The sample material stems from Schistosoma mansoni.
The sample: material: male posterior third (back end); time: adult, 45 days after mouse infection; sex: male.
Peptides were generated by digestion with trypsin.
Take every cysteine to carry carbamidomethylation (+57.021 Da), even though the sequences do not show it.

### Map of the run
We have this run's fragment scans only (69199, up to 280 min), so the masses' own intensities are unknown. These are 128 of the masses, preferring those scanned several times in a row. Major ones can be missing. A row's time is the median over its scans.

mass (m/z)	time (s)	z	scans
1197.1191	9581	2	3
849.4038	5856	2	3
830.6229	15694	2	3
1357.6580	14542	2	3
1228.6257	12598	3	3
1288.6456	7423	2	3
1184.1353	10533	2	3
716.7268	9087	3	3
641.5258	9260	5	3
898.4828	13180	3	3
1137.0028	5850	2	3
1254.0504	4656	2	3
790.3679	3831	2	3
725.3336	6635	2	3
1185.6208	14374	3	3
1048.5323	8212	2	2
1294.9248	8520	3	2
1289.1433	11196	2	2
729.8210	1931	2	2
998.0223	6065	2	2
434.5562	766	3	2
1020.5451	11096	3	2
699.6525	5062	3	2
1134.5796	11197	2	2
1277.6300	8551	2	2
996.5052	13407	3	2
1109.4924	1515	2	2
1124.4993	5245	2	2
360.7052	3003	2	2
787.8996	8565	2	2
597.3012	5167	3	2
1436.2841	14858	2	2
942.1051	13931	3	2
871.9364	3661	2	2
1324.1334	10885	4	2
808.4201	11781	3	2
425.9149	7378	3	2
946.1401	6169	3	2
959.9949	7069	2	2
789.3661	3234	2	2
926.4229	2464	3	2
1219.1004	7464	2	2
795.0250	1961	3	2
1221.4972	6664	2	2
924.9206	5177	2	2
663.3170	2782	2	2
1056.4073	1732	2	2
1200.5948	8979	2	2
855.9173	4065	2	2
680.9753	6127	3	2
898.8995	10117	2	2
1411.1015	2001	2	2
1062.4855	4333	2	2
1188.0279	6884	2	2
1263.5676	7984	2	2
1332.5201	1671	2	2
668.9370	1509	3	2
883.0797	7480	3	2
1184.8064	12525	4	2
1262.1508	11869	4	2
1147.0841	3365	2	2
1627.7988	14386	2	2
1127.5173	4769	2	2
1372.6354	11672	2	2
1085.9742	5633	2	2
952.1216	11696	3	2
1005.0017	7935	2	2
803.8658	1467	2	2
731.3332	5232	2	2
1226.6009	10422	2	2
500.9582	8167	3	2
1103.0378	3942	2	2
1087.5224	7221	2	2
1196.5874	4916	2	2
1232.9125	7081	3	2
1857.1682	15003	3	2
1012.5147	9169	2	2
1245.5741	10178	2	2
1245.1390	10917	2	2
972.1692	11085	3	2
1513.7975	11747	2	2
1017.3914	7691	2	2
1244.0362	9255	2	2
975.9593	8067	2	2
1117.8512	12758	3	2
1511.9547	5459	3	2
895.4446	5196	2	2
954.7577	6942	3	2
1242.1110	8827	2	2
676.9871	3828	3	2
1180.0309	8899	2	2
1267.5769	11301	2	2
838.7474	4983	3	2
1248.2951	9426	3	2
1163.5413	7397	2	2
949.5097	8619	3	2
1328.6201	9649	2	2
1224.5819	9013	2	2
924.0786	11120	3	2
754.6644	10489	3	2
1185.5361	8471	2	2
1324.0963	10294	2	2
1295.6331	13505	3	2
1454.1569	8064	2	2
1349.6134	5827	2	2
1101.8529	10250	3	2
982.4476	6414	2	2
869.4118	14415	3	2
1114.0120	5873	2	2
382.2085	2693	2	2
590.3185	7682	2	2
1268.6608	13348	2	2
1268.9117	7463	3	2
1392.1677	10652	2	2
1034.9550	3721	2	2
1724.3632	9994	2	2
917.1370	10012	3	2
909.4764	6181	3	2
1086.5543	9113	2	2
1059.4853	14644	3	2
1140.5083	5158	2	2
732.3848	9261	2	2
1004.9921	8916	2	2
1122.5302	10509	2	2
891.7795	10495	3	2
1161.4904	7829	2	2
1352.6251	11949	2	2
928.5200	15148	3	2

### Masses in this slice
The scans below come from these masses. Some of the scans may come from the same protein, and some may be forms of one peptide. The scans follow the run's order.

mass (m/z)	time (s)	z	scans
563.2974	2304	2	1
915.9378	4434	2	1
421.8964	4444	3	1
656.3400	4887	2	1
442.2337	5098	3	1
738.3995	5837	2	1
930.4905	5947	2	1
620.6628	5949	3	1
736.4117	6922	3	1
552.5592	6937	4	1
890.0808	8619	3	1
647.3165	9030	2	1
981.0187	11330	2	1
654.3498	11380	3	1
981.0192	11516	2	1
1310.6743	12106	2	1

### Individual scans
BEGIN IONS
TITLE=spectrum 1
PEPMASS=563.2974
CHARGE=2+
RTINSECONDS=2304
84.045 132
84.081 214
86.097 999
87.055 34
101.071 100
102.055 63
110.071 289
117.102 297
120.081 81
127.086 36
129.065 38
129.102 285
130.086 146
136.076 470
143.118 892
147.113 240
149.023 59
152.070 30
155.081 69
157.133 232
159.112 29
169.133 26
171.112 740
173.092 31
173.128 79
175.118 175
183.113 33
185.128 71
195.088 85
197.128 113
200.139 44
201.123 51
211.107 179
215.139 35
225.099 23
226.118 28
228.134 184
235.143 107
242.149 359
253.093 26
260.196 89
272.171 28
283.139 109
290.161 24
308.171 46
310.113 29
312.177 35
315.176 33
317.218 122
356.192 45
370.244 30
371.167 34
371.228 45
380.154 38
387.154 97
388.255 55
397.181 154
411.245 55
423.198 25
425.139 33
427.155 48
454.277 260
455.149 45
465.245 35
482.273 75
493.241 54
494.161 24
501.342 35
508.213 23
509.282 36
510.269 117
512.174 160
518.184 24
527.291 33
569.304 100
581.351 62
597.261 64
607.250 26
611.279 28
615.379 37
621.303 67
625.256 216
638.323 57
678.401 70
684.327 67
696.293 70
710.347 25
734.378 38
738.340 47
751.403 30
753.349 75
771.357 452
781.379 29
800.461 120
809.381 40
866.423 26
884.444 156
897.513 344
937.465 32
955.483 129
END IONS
Fragment ions:
84.081	immonium K-NH3
86.097	immonium L/I
110.071	immonium H
129.102	y1-H2O
130.086	y1-NH3
143.118	a2
147.113	y1
157.133	internal-LA-CO
171.112	b2
173.128	internal-LS-CO
183.113	internal-LS-H2O
185.128	internal-LA
195.088	internal-HG
201.123	internal-LS
225.099	internal-DH-CO
242.149	b3
253.093	internal-DH
260.196	y2
308.171	internal-HGI
310.113	internal-DHG
317.218	y3
423.198	internal-DHGI
425.139	internal-DDHG
454.277	y4
455.149	internal-SDDH
569.304	y5
684.327	y6
753.349	y7-H2O
771.357	y7
781.379	a8
809.381	b8
884.444	y8
937.465	y9-H2O
955.483	y9
Putative peptide: GLALSDDHGIK 0.99
From: Glycerol-3-phosphate dehydrogenase [NAD(+)] (C4Q5J8)
Probable second peptide in the scan: VQPGQNIQLK, 2+, precursor 562.82. Ions: b2 228.134, y3 388.255, y4 501.342, b5 510.269, y5 615.379, y7 800.461, y8 897.513

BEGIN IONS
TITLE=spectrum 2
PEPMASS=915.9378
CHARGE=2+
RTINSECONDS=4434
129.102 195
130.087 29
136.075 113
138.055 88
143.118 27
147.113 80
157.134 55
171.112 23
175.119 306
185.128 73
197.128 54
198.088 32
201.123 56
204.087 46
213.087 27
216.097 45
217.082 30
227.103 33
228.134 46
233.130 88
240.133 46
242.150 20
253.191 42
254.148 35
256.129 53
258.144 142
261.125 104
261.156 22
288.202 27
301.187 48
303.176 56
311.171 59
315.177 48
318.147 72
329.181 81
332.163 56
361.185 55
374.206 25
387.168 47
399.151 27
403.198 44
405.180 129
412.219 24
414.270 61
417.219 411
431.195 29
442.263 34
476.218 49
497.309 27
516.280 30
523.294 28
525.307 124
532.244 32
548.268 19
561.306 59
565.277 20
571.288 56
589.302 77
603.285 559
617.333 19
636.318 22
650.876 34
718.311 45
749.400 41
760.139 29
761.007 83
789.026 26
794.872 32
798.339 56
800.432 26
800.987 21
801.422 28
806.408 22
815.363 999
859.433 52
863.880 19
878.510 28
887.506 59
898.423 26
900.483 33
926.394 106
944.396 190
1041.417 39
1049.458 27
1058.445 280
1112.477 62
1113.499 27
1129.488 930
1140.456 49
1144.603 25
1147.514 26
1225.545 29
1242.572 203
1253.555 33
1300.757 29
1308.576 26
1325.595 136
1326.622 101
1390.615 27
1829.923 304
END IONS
Fragment ions:
143.118	internal-GL-CO
157.134	a2
171.112	internal-GL
175.119	y1
185.128	b2
198.088	internal-ASG-H2O
213.087	internal-PD
216.097	internal-ASG
227.103	internal-EP
233.130	internal-LM(+15.99)-CO
240.133	internal-SGL-H2O
254.148	b3-H2O
258.144	internal-SGL
261.125	internal-LM(+15.99)
301.187	a4
303.176	y2
311.171	b4-H2O
318.147	internal-GLM(+15.99)
329.181	b4
332.163	internal-M(+15.99)IA
399.151	internal-PDAD
405.180	internal-SGLM(+15.99)
414.270	a5
417.219	y3
442.263	b5
532.244	y4
561.306	a6
571.288	b6-H2O
589.302	b6
603.285	y5
718.311	y6
798.339	y7-NH3
815.363	y7
926.394	y8-H2O
944.396	y8
1041.417	y9-NH3
1058.445	y9
1129.488	y10
1225.545	y11-NH3
1242.572	y11
Putative peptide: LASGLM(+15.99)IANEPDADNQR 0.99
From: 3-hydroxyacyl-CoA dehydrogenase type-2 (G4VHQ2)

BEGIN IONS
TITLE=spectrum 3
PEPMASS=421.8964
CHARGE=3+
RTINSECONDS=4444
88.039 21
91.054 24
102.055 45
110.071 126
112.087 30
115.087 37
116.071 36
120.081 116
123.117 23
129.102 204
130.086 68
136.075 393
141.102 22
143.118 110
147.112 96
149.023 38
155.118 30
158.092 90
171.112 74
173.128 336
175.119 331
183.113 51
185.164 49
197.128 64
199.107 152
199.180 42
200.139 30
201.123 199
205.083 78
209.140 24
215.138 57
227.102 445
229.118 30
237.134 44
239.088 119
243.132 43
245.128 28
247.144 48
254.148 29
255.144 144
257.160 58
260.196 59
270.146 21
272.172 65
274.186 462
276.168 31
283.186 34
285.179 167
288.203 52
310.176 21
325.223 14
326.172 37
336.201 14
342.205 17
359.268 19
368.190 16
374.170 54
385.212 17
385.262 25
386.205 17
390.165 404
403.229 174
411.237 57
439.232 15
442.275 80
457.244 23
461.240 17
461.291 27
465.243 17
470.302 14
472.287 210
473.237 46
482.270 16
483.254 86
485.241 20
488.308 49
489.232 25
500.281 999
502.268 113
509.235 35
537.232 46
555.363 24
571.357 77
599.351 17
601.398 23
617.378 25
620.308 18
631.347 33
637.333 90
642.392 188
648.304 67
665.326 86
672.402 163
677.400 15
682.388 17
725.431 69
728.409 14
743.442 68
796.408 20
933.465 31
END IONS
Fragment ions:
102.055	immonium E
112.087	immonium R-NH3
120.081	immonium F
136.075	immonium Y
158.092	y1-NH3
175.119	y1
257.160	y2-NH3
274.186	y2
276.168	b2
326.172	internal-VPE
374.170	internal-FPE
386.205	y3-NH3
390.165	internal-PEY
403.229	y3
482.270	y4-H2O
483.254	y4-NH3
485.241	b4-NH3
489.232	internal-PEYV
500.281	y4
502.268	b4
537.232	internal-FPEY
599.351	y5
637.333	a5
648.304	b5-NH3
665.326	b5
Putative peptide: KFPEYVPEVR 0.99
From: Glycerol-3-phosphate dehydrogenase [NAD(+)] (C4Q5J8)

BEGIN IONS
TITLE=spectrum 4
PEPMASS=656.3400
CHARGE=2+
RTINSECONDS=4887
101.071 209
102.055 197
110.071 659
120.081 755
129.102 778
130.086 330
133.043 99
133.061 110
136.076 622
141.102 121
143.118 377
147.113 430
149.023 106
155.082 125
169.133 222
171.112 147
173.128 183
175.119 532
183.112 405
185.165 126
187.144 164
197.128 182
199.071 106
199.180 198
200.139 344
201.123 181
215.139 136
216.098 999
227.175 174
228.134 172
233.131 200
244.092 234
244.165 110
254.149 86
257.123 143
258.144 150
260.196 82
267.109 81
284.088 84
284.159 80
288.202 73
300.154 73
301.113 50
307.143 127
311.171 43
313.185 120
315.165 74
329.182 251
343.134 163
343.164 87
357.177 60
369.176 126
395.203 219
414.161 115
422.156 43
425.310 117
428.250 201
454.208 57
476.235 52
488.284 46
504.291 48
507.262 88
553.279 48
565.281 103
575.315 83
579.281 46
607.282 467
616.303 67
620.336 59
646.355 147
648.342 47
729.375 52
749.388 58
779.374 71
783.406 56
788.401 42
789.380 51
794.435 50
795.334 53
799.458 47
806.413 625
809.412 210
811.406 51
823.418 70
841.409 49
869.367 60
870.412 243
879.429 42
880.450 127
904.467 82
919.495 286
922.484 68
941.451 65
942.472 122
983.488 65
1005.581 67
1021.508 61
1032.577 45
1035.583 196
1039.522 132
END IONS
Fragment ions:
136.076	immonium Y
175.119	y1
199.071	b2-NH3
216.098	b2
288.202	y2
311.171	b3-H2O
329.182	b3
648.342	y5-CH4SO
749.388	y6-CH4SO
806.413	y7-CH4SO
870.412	y7
919.495	y8-CH4SO
983.488	y8
1032.577	y9-CH4SO
Putative peptide: TNLIGTYNM(+15.99)IR 0.99
From: 3-hydroxyacyl-CoA dehydrogenase type-2 (G4VHQ2)

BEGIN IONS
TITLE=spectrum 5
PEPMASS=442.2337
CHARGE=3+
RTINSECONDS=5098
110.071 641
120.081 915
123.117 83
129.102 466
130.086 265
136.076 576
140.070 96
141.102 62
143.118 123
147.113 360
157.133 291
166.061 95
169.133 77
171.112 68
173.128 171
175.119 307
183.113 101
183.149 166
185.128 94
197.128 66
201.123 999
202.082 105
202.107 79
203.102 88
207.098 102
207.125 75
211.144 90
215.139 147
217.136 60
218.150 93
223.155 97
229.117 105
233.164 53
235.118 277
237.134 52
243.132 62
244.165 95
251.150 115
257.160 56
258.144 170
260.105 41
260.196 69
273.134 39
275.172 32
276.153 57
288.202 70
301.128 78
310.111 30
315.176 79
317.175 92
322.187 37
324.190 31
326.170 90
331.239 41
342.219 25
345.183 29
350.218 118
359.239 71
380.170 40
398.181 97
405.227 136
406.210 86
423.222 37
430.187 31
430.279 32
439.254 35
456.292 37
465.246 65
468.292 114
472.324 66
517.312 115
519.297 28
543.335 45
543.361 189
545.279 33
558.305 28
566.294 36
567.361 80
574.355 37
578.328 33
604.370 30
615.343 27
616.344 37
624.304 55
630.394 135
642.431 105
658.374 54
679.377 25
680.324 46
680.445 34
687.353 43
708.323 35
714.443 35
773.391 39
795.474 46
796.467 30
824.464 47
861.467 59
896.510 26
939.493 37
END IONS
Fragment ions:
110.071	immonium H
120.081	immonium F
129.102	y1-H2O
130.086	y1-NH3
147.113	y1
258.144	y2-H2O
276.153	y2
326.170	y5^2
423.222	y3
439.254	internal-PLDL
861.467	y7
Putative peptide: QTPHPLDLFEK 0.95
From: 3-hydroxyacyl-CoA dehydrogenase type-2 (G4VHQ2)
Probable second peptide in the scan: YPHYFPIMQK, 3+, precursor 441.89. Ions: y2 275.172, b3 398.181, y3 406.210, y4 519.297, y5 616.344

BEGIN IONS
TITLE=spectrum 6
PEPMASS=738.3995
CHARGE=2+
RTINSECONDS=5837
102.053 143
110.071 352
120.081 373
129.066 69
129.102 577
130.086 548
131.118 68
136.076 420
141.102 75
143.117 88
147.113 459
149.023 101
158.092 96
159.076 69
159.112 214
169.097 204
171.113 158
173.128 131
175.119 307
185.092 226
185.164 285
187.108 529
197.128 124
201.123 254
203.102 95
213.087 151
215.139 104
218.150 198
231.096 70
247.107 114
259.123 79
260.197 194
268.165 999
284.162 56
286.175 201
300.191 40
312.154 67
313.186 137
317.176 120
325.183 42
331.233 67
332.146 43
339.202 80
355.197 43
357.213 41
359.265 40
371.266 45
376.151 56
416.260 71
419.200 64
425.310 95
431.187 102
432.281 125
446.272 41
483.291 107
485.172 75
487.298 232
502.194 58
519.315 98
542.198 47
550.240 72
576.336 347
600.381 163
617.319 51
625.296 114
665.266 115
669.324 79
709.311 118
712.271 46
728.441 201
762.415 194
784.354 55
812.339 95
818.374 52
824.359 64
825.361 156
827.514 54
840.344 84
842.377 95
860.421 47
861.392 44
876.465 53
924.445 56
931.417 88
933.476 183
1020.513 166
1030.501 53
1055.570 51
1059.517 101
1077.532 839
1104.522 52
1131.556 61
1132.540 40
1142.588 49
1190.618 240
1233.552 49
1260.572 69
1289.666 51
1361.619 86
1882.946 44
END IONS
Fragment ions:
129.102	y1-H2O
130.086	y1-NH3
143.117	internal-IG-CO
147.113	y1
159.112	a2
169.097	b2-H2O
171.113	internal-IG
187.108	b2
197.128	internal-TI-H2O
201.123	y2-NH3
215.139	internal-TI
218.150	y2
268.165	b3-H2O
286.175	b3
300.191	internal-SVI
331.233	y3
357.213	internal-SVIG
432.281	y4
519.315	y5
576.336	y6
762.415	y7
876.465	y8
933.476	y9
1020.513	y10
1059.517	y11-H2O
1077.532	y11
1190.618	y12
Putative peptide: VSVIGSGNWGSTIAK 0.99
From: Glycerol-3-phosphate dehydrogenase [NAD(+)] (C4Q5J8)

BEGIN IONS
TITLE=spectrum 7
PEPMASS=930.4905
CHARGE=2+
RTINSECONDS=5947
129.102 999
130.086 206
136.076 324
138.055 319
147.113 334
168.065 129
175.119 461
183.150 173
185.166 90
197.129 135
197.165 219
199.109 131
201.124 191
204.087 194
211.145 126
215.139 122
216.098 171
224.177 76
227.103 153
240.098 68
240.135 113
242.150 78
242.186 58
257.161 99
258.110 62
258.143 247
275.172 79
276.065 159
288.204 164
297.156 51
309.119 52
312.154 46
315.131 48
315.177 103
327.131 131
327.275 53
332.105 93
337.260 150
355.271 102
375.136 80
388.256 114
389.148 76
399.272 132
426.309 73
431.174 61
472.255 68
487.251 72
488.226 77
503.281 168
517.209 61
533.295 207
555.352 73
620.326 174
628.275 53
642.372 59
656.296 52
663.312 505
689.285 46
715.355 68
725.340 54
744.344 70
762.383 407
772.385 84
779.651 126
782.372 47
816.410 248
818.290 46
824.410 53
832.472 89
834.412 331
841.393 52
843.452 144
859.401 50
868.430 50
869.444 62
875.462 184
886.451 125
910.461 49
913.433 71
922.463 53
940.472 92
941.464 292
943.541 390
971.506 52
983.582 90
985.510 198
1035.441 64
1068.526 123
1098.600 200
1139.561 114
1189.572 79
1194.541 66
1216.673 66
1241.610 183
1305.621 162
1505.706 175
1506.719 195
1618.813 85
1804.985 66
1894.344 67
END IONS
Fragment ions:
129.102	y1-H2O
130.086	y1-NH3
147.113	y1
224.177	b2-H2O
240.098	internal-AEG-H2O
242.186	b2
257.161	y2-H2O
258.110	internal-AEG
258.143	y2-NH3
275.172	y2
327.275	a3
332.105	internal-GCN
337.260	b3-H2O
355.271	b3
375.136	internal-VCD
388.256	y3
389.148	internal-CDL
426.309	b4
431.174	internal-GCNV
503.281	y4
517.209	internal-CDLQ
555.352	b5
663.312	y5
744.344	y13-H2O^2
762.383	y6
868.430	b8-H2O
875.462	y7
886.451	b8
985.510	b9
1098.600	b10
1305.621	y11
1505.706	y13
1506.719	y13 isotope
1618.813	y14
Putative peptide: KLIAEGCNVLVCDLQK 0.99
From: 3-hydroxyacyl-CoA dehydrogenase type-2 (G4VHQ2)

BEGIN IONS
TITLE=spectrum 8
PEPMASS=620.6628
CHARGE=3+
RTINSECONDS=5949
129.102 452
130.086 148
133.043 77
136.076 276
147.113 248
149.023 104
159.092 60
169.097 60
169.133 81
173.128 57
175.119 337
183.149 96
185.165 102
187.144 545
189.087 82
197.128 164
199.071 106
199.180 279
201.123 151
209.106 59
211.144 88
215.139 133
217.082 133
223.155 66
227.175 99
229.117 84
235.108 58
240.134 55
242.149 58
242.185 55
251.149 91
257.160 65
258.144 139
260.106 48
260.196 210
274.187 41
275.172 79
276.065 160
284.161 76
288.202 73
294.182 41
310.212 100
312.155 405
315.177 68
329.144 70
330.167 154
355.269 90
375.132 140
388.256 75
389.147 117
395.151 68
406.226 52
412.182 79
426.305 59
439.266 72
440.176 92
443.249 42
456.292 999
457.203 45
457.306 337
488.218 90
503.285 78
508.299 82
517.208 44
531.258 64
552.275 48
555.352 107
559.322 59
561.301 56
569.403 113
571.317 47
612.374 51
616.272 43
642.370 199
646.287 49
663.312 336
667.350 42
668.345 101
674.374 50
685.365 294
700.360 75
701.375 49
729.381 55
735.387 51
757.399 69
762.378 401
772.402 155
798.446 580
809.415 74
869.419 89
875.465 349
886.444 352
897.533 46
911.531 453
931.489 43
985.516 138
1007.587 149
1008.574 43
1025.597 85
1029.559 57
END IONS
Same neutral mass as scan 7, in a different charge state and at about the same time. Recurring here: scan 7's b9, y1, y2, y3, y4, y5, y6 and y7.
Fragment ions:
129.102	y1-H2O
130.086	y1-NH3
133.043	immonium C(cam)
147.113	y1
169.133	b3-H2O^2
242.185	b2
257.160	y2-H2O
258.144	y2-NH3
275.172	y2
355.269	b3
375.132	internal-VCD
388.256	y3
389.147	internal-CDL
426.305	b4
488.218	internal-LVCD
503.285	y4
517.208	internal-CDLQ
555.352	b5
612.374	b6
646.287	y5-NH3
663.312	y5
762.378	y6
772.402	b7
869.419	b8-NH3
875.465	y7
886.444	b8
985.516	b9
Putative peptide: KLIAEGCNVLVCDLQK 0.99
From: 3-hydroxyacyl-CoA dehydrogenase type-2 (G4VHQ2)

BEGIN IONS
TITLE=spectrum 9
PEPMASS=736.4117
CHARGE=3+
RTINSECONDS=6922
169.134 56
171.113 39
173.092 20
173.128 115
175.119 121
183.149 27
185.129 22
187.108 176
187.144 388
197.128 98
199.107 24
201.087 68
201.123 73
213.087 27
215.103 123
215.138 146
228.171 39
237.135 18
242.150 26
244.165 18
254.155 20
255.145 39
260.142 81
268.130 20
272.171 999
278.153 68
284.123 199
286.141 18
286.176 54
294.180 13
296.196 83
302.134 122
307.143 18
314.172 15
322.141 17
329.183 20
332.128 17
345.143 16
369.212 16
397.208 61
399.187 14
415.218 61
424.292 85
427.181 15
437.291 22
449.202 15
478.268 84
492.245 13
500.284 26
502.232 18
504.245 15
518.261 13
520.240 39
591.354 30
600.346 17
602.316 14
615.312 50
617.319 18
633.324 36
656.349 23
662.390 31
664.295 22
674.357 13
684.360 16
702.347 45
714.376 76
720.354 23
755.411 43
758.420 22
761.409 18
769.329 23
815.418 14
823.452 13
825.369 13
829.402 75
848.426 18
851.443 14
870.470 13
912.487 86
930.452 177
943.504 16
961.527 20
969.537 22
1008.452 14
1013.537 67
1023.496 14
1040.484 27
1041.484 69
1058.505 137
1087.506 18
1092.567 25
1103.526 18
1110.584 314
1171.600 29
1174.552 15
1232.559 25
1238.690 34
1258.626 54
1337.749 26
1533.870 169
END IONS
Fragment ions:
187.144	a2
197.128	b2-H2O
215.138	b2
260.142	y2-H2O
268.130	internal-PTS-H2O
278.153	y2
286.141	internal-PTS
286.176	b3
296.196	internal-PVV
314.172	internal-LAE
322.141	internal-SYA
332.128	internal-AEM
397.208	b4-H2O
415.218	b4
424.292	internal-KPVV
449.202	internal-PTSY
478.268	y4
520.240	internal-PTSYA
591.354	y5
633.324	internal-PTSYAI
656.349	b6-H2O
662.390	y6
674.357	b6
870.470	b8
912.487	y8
961.527	y17^2
969.537	b9
1013.537	y9
1092.567	y10-H2O
1110.584	y10
1238.690	y11
1337.749	y12
1533.870	y14
Putative peptide: TLAEMKPVVKPTSYAISLMK 0.99
From: Glycerol-3-phosphate dehydrogenase [NAD(+)] (C4Q5J8)
Probable second peptide in the scan: DVSIQTDVDLDPR, 2+, precursor 736.87. Ions: y1 175.119, b2 215.103, y2 272.171, b3 302.134, y4 500.284, y5 615.312, y6 714.376, y7 829.402, y8 930.452, y9 1058.505, y10 1171.600, y11 1258.626

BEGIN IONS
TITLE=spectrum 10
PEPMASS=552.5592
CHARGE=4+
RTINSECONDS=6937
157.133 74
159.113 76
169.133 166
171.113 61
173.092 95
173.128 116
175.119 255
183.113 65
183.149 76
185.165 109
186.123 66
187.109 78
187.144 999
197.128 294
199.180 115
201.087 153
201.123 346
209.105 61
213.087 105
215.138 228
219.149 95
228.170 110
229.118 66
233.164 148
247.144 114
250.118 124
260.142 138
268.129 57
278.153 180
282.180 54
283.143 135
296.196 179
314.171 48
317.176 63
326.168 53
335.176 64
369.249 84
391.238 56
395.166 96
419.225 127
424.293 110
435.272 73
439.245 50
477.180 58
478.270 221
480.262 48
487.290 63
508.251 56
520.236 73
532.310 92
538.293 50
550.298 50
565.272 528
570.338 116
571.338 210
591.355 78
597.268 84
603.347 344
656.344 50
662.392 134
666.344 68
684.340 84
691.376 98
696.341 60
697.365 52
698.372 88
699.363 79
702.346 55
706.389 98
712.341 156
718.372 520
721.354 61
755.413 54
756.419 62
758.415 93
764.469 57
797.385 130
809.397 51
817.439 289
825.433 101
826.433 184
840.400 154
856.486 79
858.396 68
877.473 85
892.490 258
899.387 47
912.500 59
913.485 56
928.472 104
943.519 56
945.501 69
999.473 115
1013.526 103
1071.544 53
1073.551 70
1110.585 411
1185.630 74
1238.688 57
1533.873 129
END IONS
Same neutral mass as scan 9, in a different charge state and at about the same time. Shared peaks include that scan's y2, y4, y5, y6, y9, y10, y11 and y14.
Fragment ions:
187.144	a2
197.128	b2-H2O
215.138	b2
260.142	y2-H2O
278.153	y2
296.196	internal-PVV
314.171	internal-LAE
391.238	y3
424.293	internal-KPVV
478.270	y4
591.355	y5
656.344	b6-H2O
662.392	y6
856.486	b16-H2O^2
1013.526	y9
1110.585	y10
1238.688	y11
1533.873	y14
Putative peptide: TLAEMKPVVKPTSYAISLMK 0.99
From: Glycerol-3-phosphate dehydrogenase [NAD(+)] (C4Q5J8)

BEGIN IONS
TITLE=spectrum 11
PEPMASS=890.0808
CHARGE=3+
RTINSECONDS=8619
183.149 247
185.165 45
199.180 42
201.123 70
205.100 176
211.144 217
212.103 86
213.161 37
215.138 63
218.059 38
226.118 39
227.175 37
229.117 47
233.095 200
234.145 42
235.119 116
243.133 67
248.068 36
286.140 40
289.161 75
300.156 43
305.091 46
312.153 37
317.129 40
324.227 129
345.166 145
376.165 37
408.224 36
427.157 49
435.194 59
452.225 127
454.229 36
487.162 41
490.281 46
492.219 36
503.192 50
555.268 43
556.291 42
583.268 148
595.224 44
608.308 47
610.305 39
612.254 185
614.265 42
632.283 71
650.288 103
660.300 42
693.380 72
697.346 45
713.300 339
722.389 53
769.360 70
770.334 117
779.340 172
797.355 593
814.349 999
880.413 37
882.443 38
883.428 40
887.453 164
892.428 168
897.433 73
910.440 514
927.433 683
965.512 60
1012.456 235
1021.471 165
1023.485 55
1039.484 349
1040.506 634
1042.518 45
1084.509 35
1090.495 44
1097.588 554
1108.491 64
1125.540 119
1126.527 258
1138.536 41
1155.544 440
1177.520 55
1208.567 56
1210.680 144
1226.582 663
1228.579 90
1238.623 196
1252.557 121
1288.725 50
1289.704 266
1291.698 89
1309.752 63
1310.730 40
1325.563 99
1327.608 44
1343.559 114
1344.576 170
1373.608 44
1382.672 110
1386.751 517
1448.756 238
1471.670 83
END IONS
Fragment ions:
199.180	internal-LI-CO
201.123	internal-DL-CO
215.138	internal-IT
218.059	internal-CG
226.118	internal-PQ
227.175	internal-LI
229.117	internal-DL
235.119	b2
243.133	internal-LE
248.068	internal-SC
286.140	internal-VAD
289.161	y3
300.156	internal-ADL
305.091	internal-SCG
317.129	internal-CGV
345.166	b3-H2O
435.194	y4-NH3
452.225	y4
492.219	b4
595.224	y5-NH3
612.254	y5
632.283	b6-H2O
650.288	b6
660.300	internal-PQEGTF
713.300	y6
769.360	a7
779.340	b7-H2O
797.355	b7
814.349	y7
882.443	a8
892.428	b8-H2O
910.440	b8
927.433	y8
1021.471	b9-H2O
1023.485	y9-NH3
1039.484	b9
1155.544	y10
1208.567	y11-H2O
1226.582	y11
1325.563	b12-H2O
1343.559	b12
1382.672	y13
Putative peptide: HPQEGTFLESCGVADLITTCYGGR 0.90
From: Glycerol-3-phosphate dehydrogenase [NAD(+)] (C4Q5J8)

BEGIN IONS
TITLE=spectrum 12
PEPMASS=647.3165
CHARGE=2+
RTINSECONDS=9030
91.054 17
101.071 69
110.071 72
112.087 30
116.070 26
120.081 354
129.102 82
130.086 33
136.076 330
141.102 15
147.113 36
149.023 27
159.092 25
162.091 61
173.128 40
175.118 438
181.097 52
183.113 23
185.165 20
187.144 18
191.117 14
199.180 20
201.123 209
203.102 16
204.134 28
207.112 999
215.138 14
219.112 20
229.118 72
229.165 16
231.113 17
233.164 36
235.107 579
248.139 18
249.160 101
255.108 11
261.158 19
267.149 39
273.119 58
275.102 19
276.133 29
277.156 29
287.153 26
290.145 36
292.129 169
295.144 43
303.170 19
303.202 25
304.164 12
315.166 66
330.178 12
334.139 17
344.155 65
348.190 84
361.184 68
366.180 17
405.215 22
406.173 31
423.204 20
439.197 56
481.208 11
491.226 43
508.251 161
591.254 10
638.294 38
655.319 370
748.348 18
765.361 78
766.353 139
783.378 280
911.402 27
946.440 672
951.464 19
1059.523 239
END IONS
Fragment ions:
101.071	immonium Q
112.087	immonium R-NH3
120.081	immonium F
136.076	immonium Y
175.118	y1
191.117	internal-FA-CO
207.112	a2
219.112	internal-FA
233.164	internal-FI-CO
235.107	b2
248.139	internal-QF-CO
249.160	internal-IY-CO
261.158	internal-FI
267.149	internal-FF-CO
273.119	y2-NH3
276.133	internal-QF
277.156	internal-IY
290.145	y2
292.129	internal-YQ
295.144	internal-FF
330.178	b3-H2O
334.139	internal-FAD
344.155	y3-NH3
348.190	b3
361.184	y3
366.180	internal-FFA
405.215	internal-IYQ
423.204	internal-QFF
439.197	internal-YQF
481.208	internal-FFAD
491.226	y4-NH3
508.251	y4
638.294	y5-NH3
655.319	y5
765.361	y6-H2O
766.353	y6-NH3
783.378	y6
946.440	y7
1059.523	y8
Putative peptide: SFIYQFFADR 0.99
From: Glycerol-3-phosphate dehydrogenase [NAD(+)] (C4Q5J8)

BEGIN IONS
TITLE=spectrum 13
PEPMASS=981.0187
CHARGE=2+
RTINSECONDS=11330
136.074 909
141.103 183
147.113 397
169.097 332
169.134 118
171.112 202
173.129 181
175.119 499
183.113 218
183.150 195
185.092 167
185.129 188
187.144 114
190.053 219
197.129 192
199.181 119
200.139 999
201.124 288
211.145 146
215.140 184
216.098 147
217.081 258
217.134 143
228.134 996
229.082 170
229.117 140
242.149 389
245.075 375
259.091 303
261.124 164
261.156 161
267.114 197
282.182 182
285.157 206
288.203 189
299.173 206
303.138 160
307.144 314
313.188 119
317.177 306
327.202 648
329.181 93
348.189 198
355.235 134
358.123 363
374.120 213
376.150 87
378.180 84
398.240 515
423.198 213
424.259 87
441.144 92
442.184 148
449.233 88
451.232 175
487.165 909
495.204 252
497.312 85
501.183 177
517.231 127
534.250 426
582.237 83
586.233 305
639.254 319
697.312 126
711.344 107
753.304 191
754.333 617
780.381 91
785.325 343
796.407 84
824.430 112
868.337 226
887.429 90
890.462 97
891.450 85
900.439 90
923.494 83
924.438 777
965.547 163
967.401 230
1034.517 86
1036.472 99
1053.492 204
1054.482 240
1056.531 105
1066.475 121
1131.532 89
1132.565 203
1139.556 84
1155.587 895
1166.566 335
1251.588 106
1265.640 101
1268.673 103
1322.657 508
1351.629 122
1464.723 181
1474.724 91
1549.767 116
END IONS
Fragment ions:
136.074	immonium Y
147.113	y1
200.139	a2
228.134	b2
242.149	internal-AVA
299.173	internal-VAAG
313.188	internal-AVAA
327.202	b3
398.240	b4
497.312	b5
517.231	y5-NH3
534.250	y5
697.312	y6
754.333	y7
924.438	y9
1036.472	y10-NH3
1053.492	y10
1166.566	y11
1265.640	y12
1322.657	y13
1464.723	y15
Putative peptide: NIVAVAAGVIEGLGYGDNTK 0.99
From: Glycerol-3-phosphate dehydrogenase [NAD(+)] (C4Q5J8)

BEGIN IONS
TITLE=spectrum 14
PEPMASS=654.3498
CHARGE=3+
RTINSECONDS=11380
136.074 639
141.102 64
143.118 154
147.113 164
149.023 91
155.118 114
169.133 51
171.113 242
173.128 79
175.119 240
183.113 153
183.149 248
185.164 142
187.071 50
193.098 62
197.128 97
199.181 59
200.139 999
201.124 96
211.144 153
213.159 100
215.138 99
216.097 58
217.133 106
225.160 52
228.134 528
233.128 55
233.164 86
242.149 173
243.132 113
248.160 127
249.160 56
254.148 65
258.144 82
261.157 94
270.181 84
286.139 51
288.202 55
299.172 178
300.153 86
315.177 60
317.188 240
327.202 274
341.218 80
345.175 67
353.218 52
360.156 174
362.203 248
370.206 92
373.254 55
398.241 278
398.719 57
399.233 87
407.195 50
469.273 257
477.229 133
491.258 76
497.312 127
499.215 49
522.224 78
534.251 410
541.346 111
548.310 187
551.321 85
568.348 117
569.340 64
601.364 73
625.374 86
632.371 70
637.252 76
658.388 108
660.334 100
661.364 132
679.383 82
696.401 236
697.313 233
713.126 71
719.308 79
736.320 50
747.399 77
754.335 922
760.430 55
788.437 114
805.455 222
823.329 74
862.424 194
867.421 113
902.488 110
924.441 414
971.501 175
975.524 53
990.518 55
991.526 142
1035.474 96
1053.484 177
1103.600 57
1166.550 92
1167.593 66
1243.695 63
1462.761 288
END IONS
The same neutral mass as scan 13, in a different charge state. The peaks in common include scan 13's b4, b5, y1, y5, y6, y7, y9 and y10.
Fragment ions:
136.074	immonium Y
143.118	internal-VA-CO
147.113	y1
171.113	internal-VA
185.164	internal-IV-CO
187.071	internal-EG
200.139	a2
213.159	internal-IV
215.138	internal-IE-CO
216.097	internal-NT
228.134	b2
242.149	internal-AVA
243.132	internal-IE
248.160	y2
270.181	internal-VAV
299.172	internal-VAAG
300.153	internal-IEG
327.202	b3
341.218	internal-VAVA
345.175	y3-NH3
362.203	y3
398.241	b4
477.229	y4
497.312	b5
534.251	y5
551.321	b6-NH3
568.348	b6
679.383	b8-NH3
696.401	b8
697.313	y6
736.320	y7-H2O
754.335	y7
867.421	y8
924.441	y9
1035.474	y10-H2O
1053.484	y10
Putative peptide: NIVAVAAGVIEGLGYGDNTK 0.99
From: Glycerol-3-phosphate dehydrogenase [NAD(+)] (C4Q5J8)

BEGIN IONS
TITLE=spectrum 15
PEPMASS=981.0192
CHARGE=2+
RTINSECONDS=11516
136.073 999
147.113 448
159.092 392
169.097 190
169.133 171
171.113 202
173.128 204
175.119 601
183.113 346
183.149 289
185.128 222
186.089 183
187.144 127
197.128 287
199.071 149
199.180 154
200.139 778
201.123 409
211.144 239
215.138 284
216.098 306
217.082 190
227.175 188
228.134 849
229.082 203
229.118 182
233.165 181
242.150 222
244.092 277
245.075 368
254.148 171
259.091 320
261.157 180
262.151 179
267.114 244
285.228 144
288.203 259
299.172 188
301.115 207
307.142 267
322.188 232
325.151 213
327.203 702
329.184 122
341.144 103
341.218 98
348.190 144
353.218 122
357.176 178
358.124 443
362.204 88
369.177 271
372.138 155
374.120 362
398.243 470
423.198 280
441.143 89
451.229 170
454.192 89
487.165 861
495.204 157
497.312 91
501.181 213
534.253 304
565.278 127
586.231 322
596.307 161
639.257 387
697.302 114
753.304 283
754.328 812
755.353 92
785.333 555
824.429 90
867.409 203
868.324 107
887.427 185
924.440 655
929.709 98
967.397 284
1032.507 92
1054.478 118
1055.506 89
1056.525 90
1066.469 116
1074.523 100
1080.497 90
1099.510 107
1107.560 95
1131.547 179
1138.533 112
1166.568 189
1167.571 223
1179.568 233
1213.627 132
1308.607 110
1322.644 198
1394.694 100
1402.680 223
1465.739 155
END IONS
The same precursor as scan 13, but 3 min later. Shared peaks include that scan's b5, y1, y5, y6, y7, y9, y11 and y13.
Fragment ions:
147.113	y1
200.139	a2
228.134	b2
242.150	internal-AVA
299.172	internal-VAAG
327.203	b3
341.218	internal-VAVA
357.176	internal-EGLG
362.204	y3
398.243	b4
497.312	b5
534.253	y5
697.302	y6
754.328	y7
867.409	y8
924.440	y9
1166.568	y11
1167.571	y11 isotope
1322.644	y13
Putative peptide: NIVAVAAGVIEGLGYGDNTK 0.99
From: Glycerol-3-phosphate dehydrogenase [NAD(+)] (C4Q5J8)

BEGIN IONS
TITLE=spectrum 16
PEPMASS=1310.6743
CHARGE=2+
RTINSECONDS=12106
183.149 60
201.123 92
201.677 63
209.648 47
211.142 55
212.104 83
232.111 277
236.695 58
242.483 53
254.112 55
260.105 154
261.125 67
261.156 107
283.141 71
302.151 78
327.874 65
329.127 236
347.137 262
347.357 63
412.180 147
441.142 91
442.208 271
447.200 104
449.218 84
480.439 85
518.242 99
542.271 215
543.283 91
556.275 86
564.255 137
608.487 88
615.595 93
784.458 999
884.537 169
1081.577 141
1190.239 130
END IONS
Fragment ions:
201.123	internal-SI
212.104	internal-PN
232.111	a2
260.105	b2
283.141	internal-PNA
302.151	internal-PGF
329.127	b3-H2O
347.137	b3
412.180	internal-PNAE
442.208	b4-H2O
449.218	internal-PGFF
784.458	y7
Putative peptide: CVSIAPGFFDTPLFNAVPNAELLK 0.60
From: 3-hydroxyacyl-CoA dehydrogenase type-2 (G4VHQ2), if the peptide is right

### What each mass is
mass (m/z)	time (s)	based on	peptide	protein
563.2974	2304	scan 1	GLALSDDHGIK	Glycerol-3-phosphate dehydrogenase [NAD(+)] (C4Q5J8)
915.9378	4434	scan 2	LASGLM(+15.99)IANEPDADNQR	3-hydroxyacyl-CoA dehydrogenase type-2 (G4VHQ2)
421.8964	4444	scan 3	KFPEYVPEVR	Glycerol-3-phosphate dehydrogenase [NAD(+)] (C4Q5J8)
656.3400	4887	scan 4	TNLIGTYNM(+15.99)IR	3-hydroxyacyl-CoA dehydrogenase type-2 (G4VHQ2)
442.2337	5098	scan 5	QTPHPLDLFEK	3-hydroxyacyl-CoA dehydrogenase type-2 (G4VHQ2)
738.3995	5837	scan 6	VSVIGSGNWGSTIAK	Glycerol-3-phosphate dehydrogenase [NAD(+)] (C4Q5J8)
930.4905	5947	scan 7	KLIAEGCNVLVCDLQK	3-hydroxyacyl-CoA dehydrogenase type-2 (G4VHQ2)
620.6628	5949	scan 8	KLIAEGCNVLVCDLQK	3-hydroxyacyl-CoA dehydrogenase type-2 (G4VHQ2)
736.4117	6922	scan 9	TLAEMKPVVKPTSYAISLMK	Glycerol-3-phosphate dehydrogenase [NAD(+)] (C4Q5J8)
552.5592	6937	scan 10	TLAEMKPVVKPTSYAISLMK	Glycerol-3-phosphate dehydrogenase [NAD(+)] (C4Q5J8)
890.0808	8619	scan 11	HPQEGTFLESCGVADLITTCYGGR	Glycerol-3-phosphate dehydrogenase [NAD(+)] (C4Q5J8)
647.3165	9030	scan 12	SFIYQFFADR	Glycerol-3-phosphate dehydrogenase [NAD(+)] (C4Q5J8)
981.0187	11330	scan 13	NIVAVAAGVIEGLGYGDNTK	Glycerol-3-phosphate dehydrogenase [NAD(+)] (C4Q5J8)
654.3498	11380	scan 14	NIVAVAAGVIEGLGYGDNTK	Glycerol-3-phosphate dehydrogenase [NAD(+)] (C4Q5J8)
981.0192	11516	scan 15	NIVAVAAGVIEGLGYGDNTK	Glycerol-3-phosphate dehydrogenase [NAD(+)] (C4Q5J8)
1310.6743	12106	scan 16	CVSIAPGFFDTPLFNAVPNAELLK (uncertain)	3-hydroxyacyl-CoA dehydrogenase type-2 (G4VHQ2), if the peptide is right

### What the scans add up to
- Scans 1, 3, 6, 9, 10, 11, 12, 13, 14 and 15: 7 peptides of Glycerol-3-phosphate dehydrogenase [NAD(+)] (C4Q5J8). These scans cover residues 6-20, 28-37, 101-131, 206-225 and 238-271 of its 351 residues.
- Scans 2, 4, 5, 7 and 8: 4 peptides of 3-hydroxyacyl-CoA dehydrogenase type-2 (G4VHQ2). These scans cover residues 26-41, 100-110 and 114-141 of its 253 residues. Scan 16 may belong here too.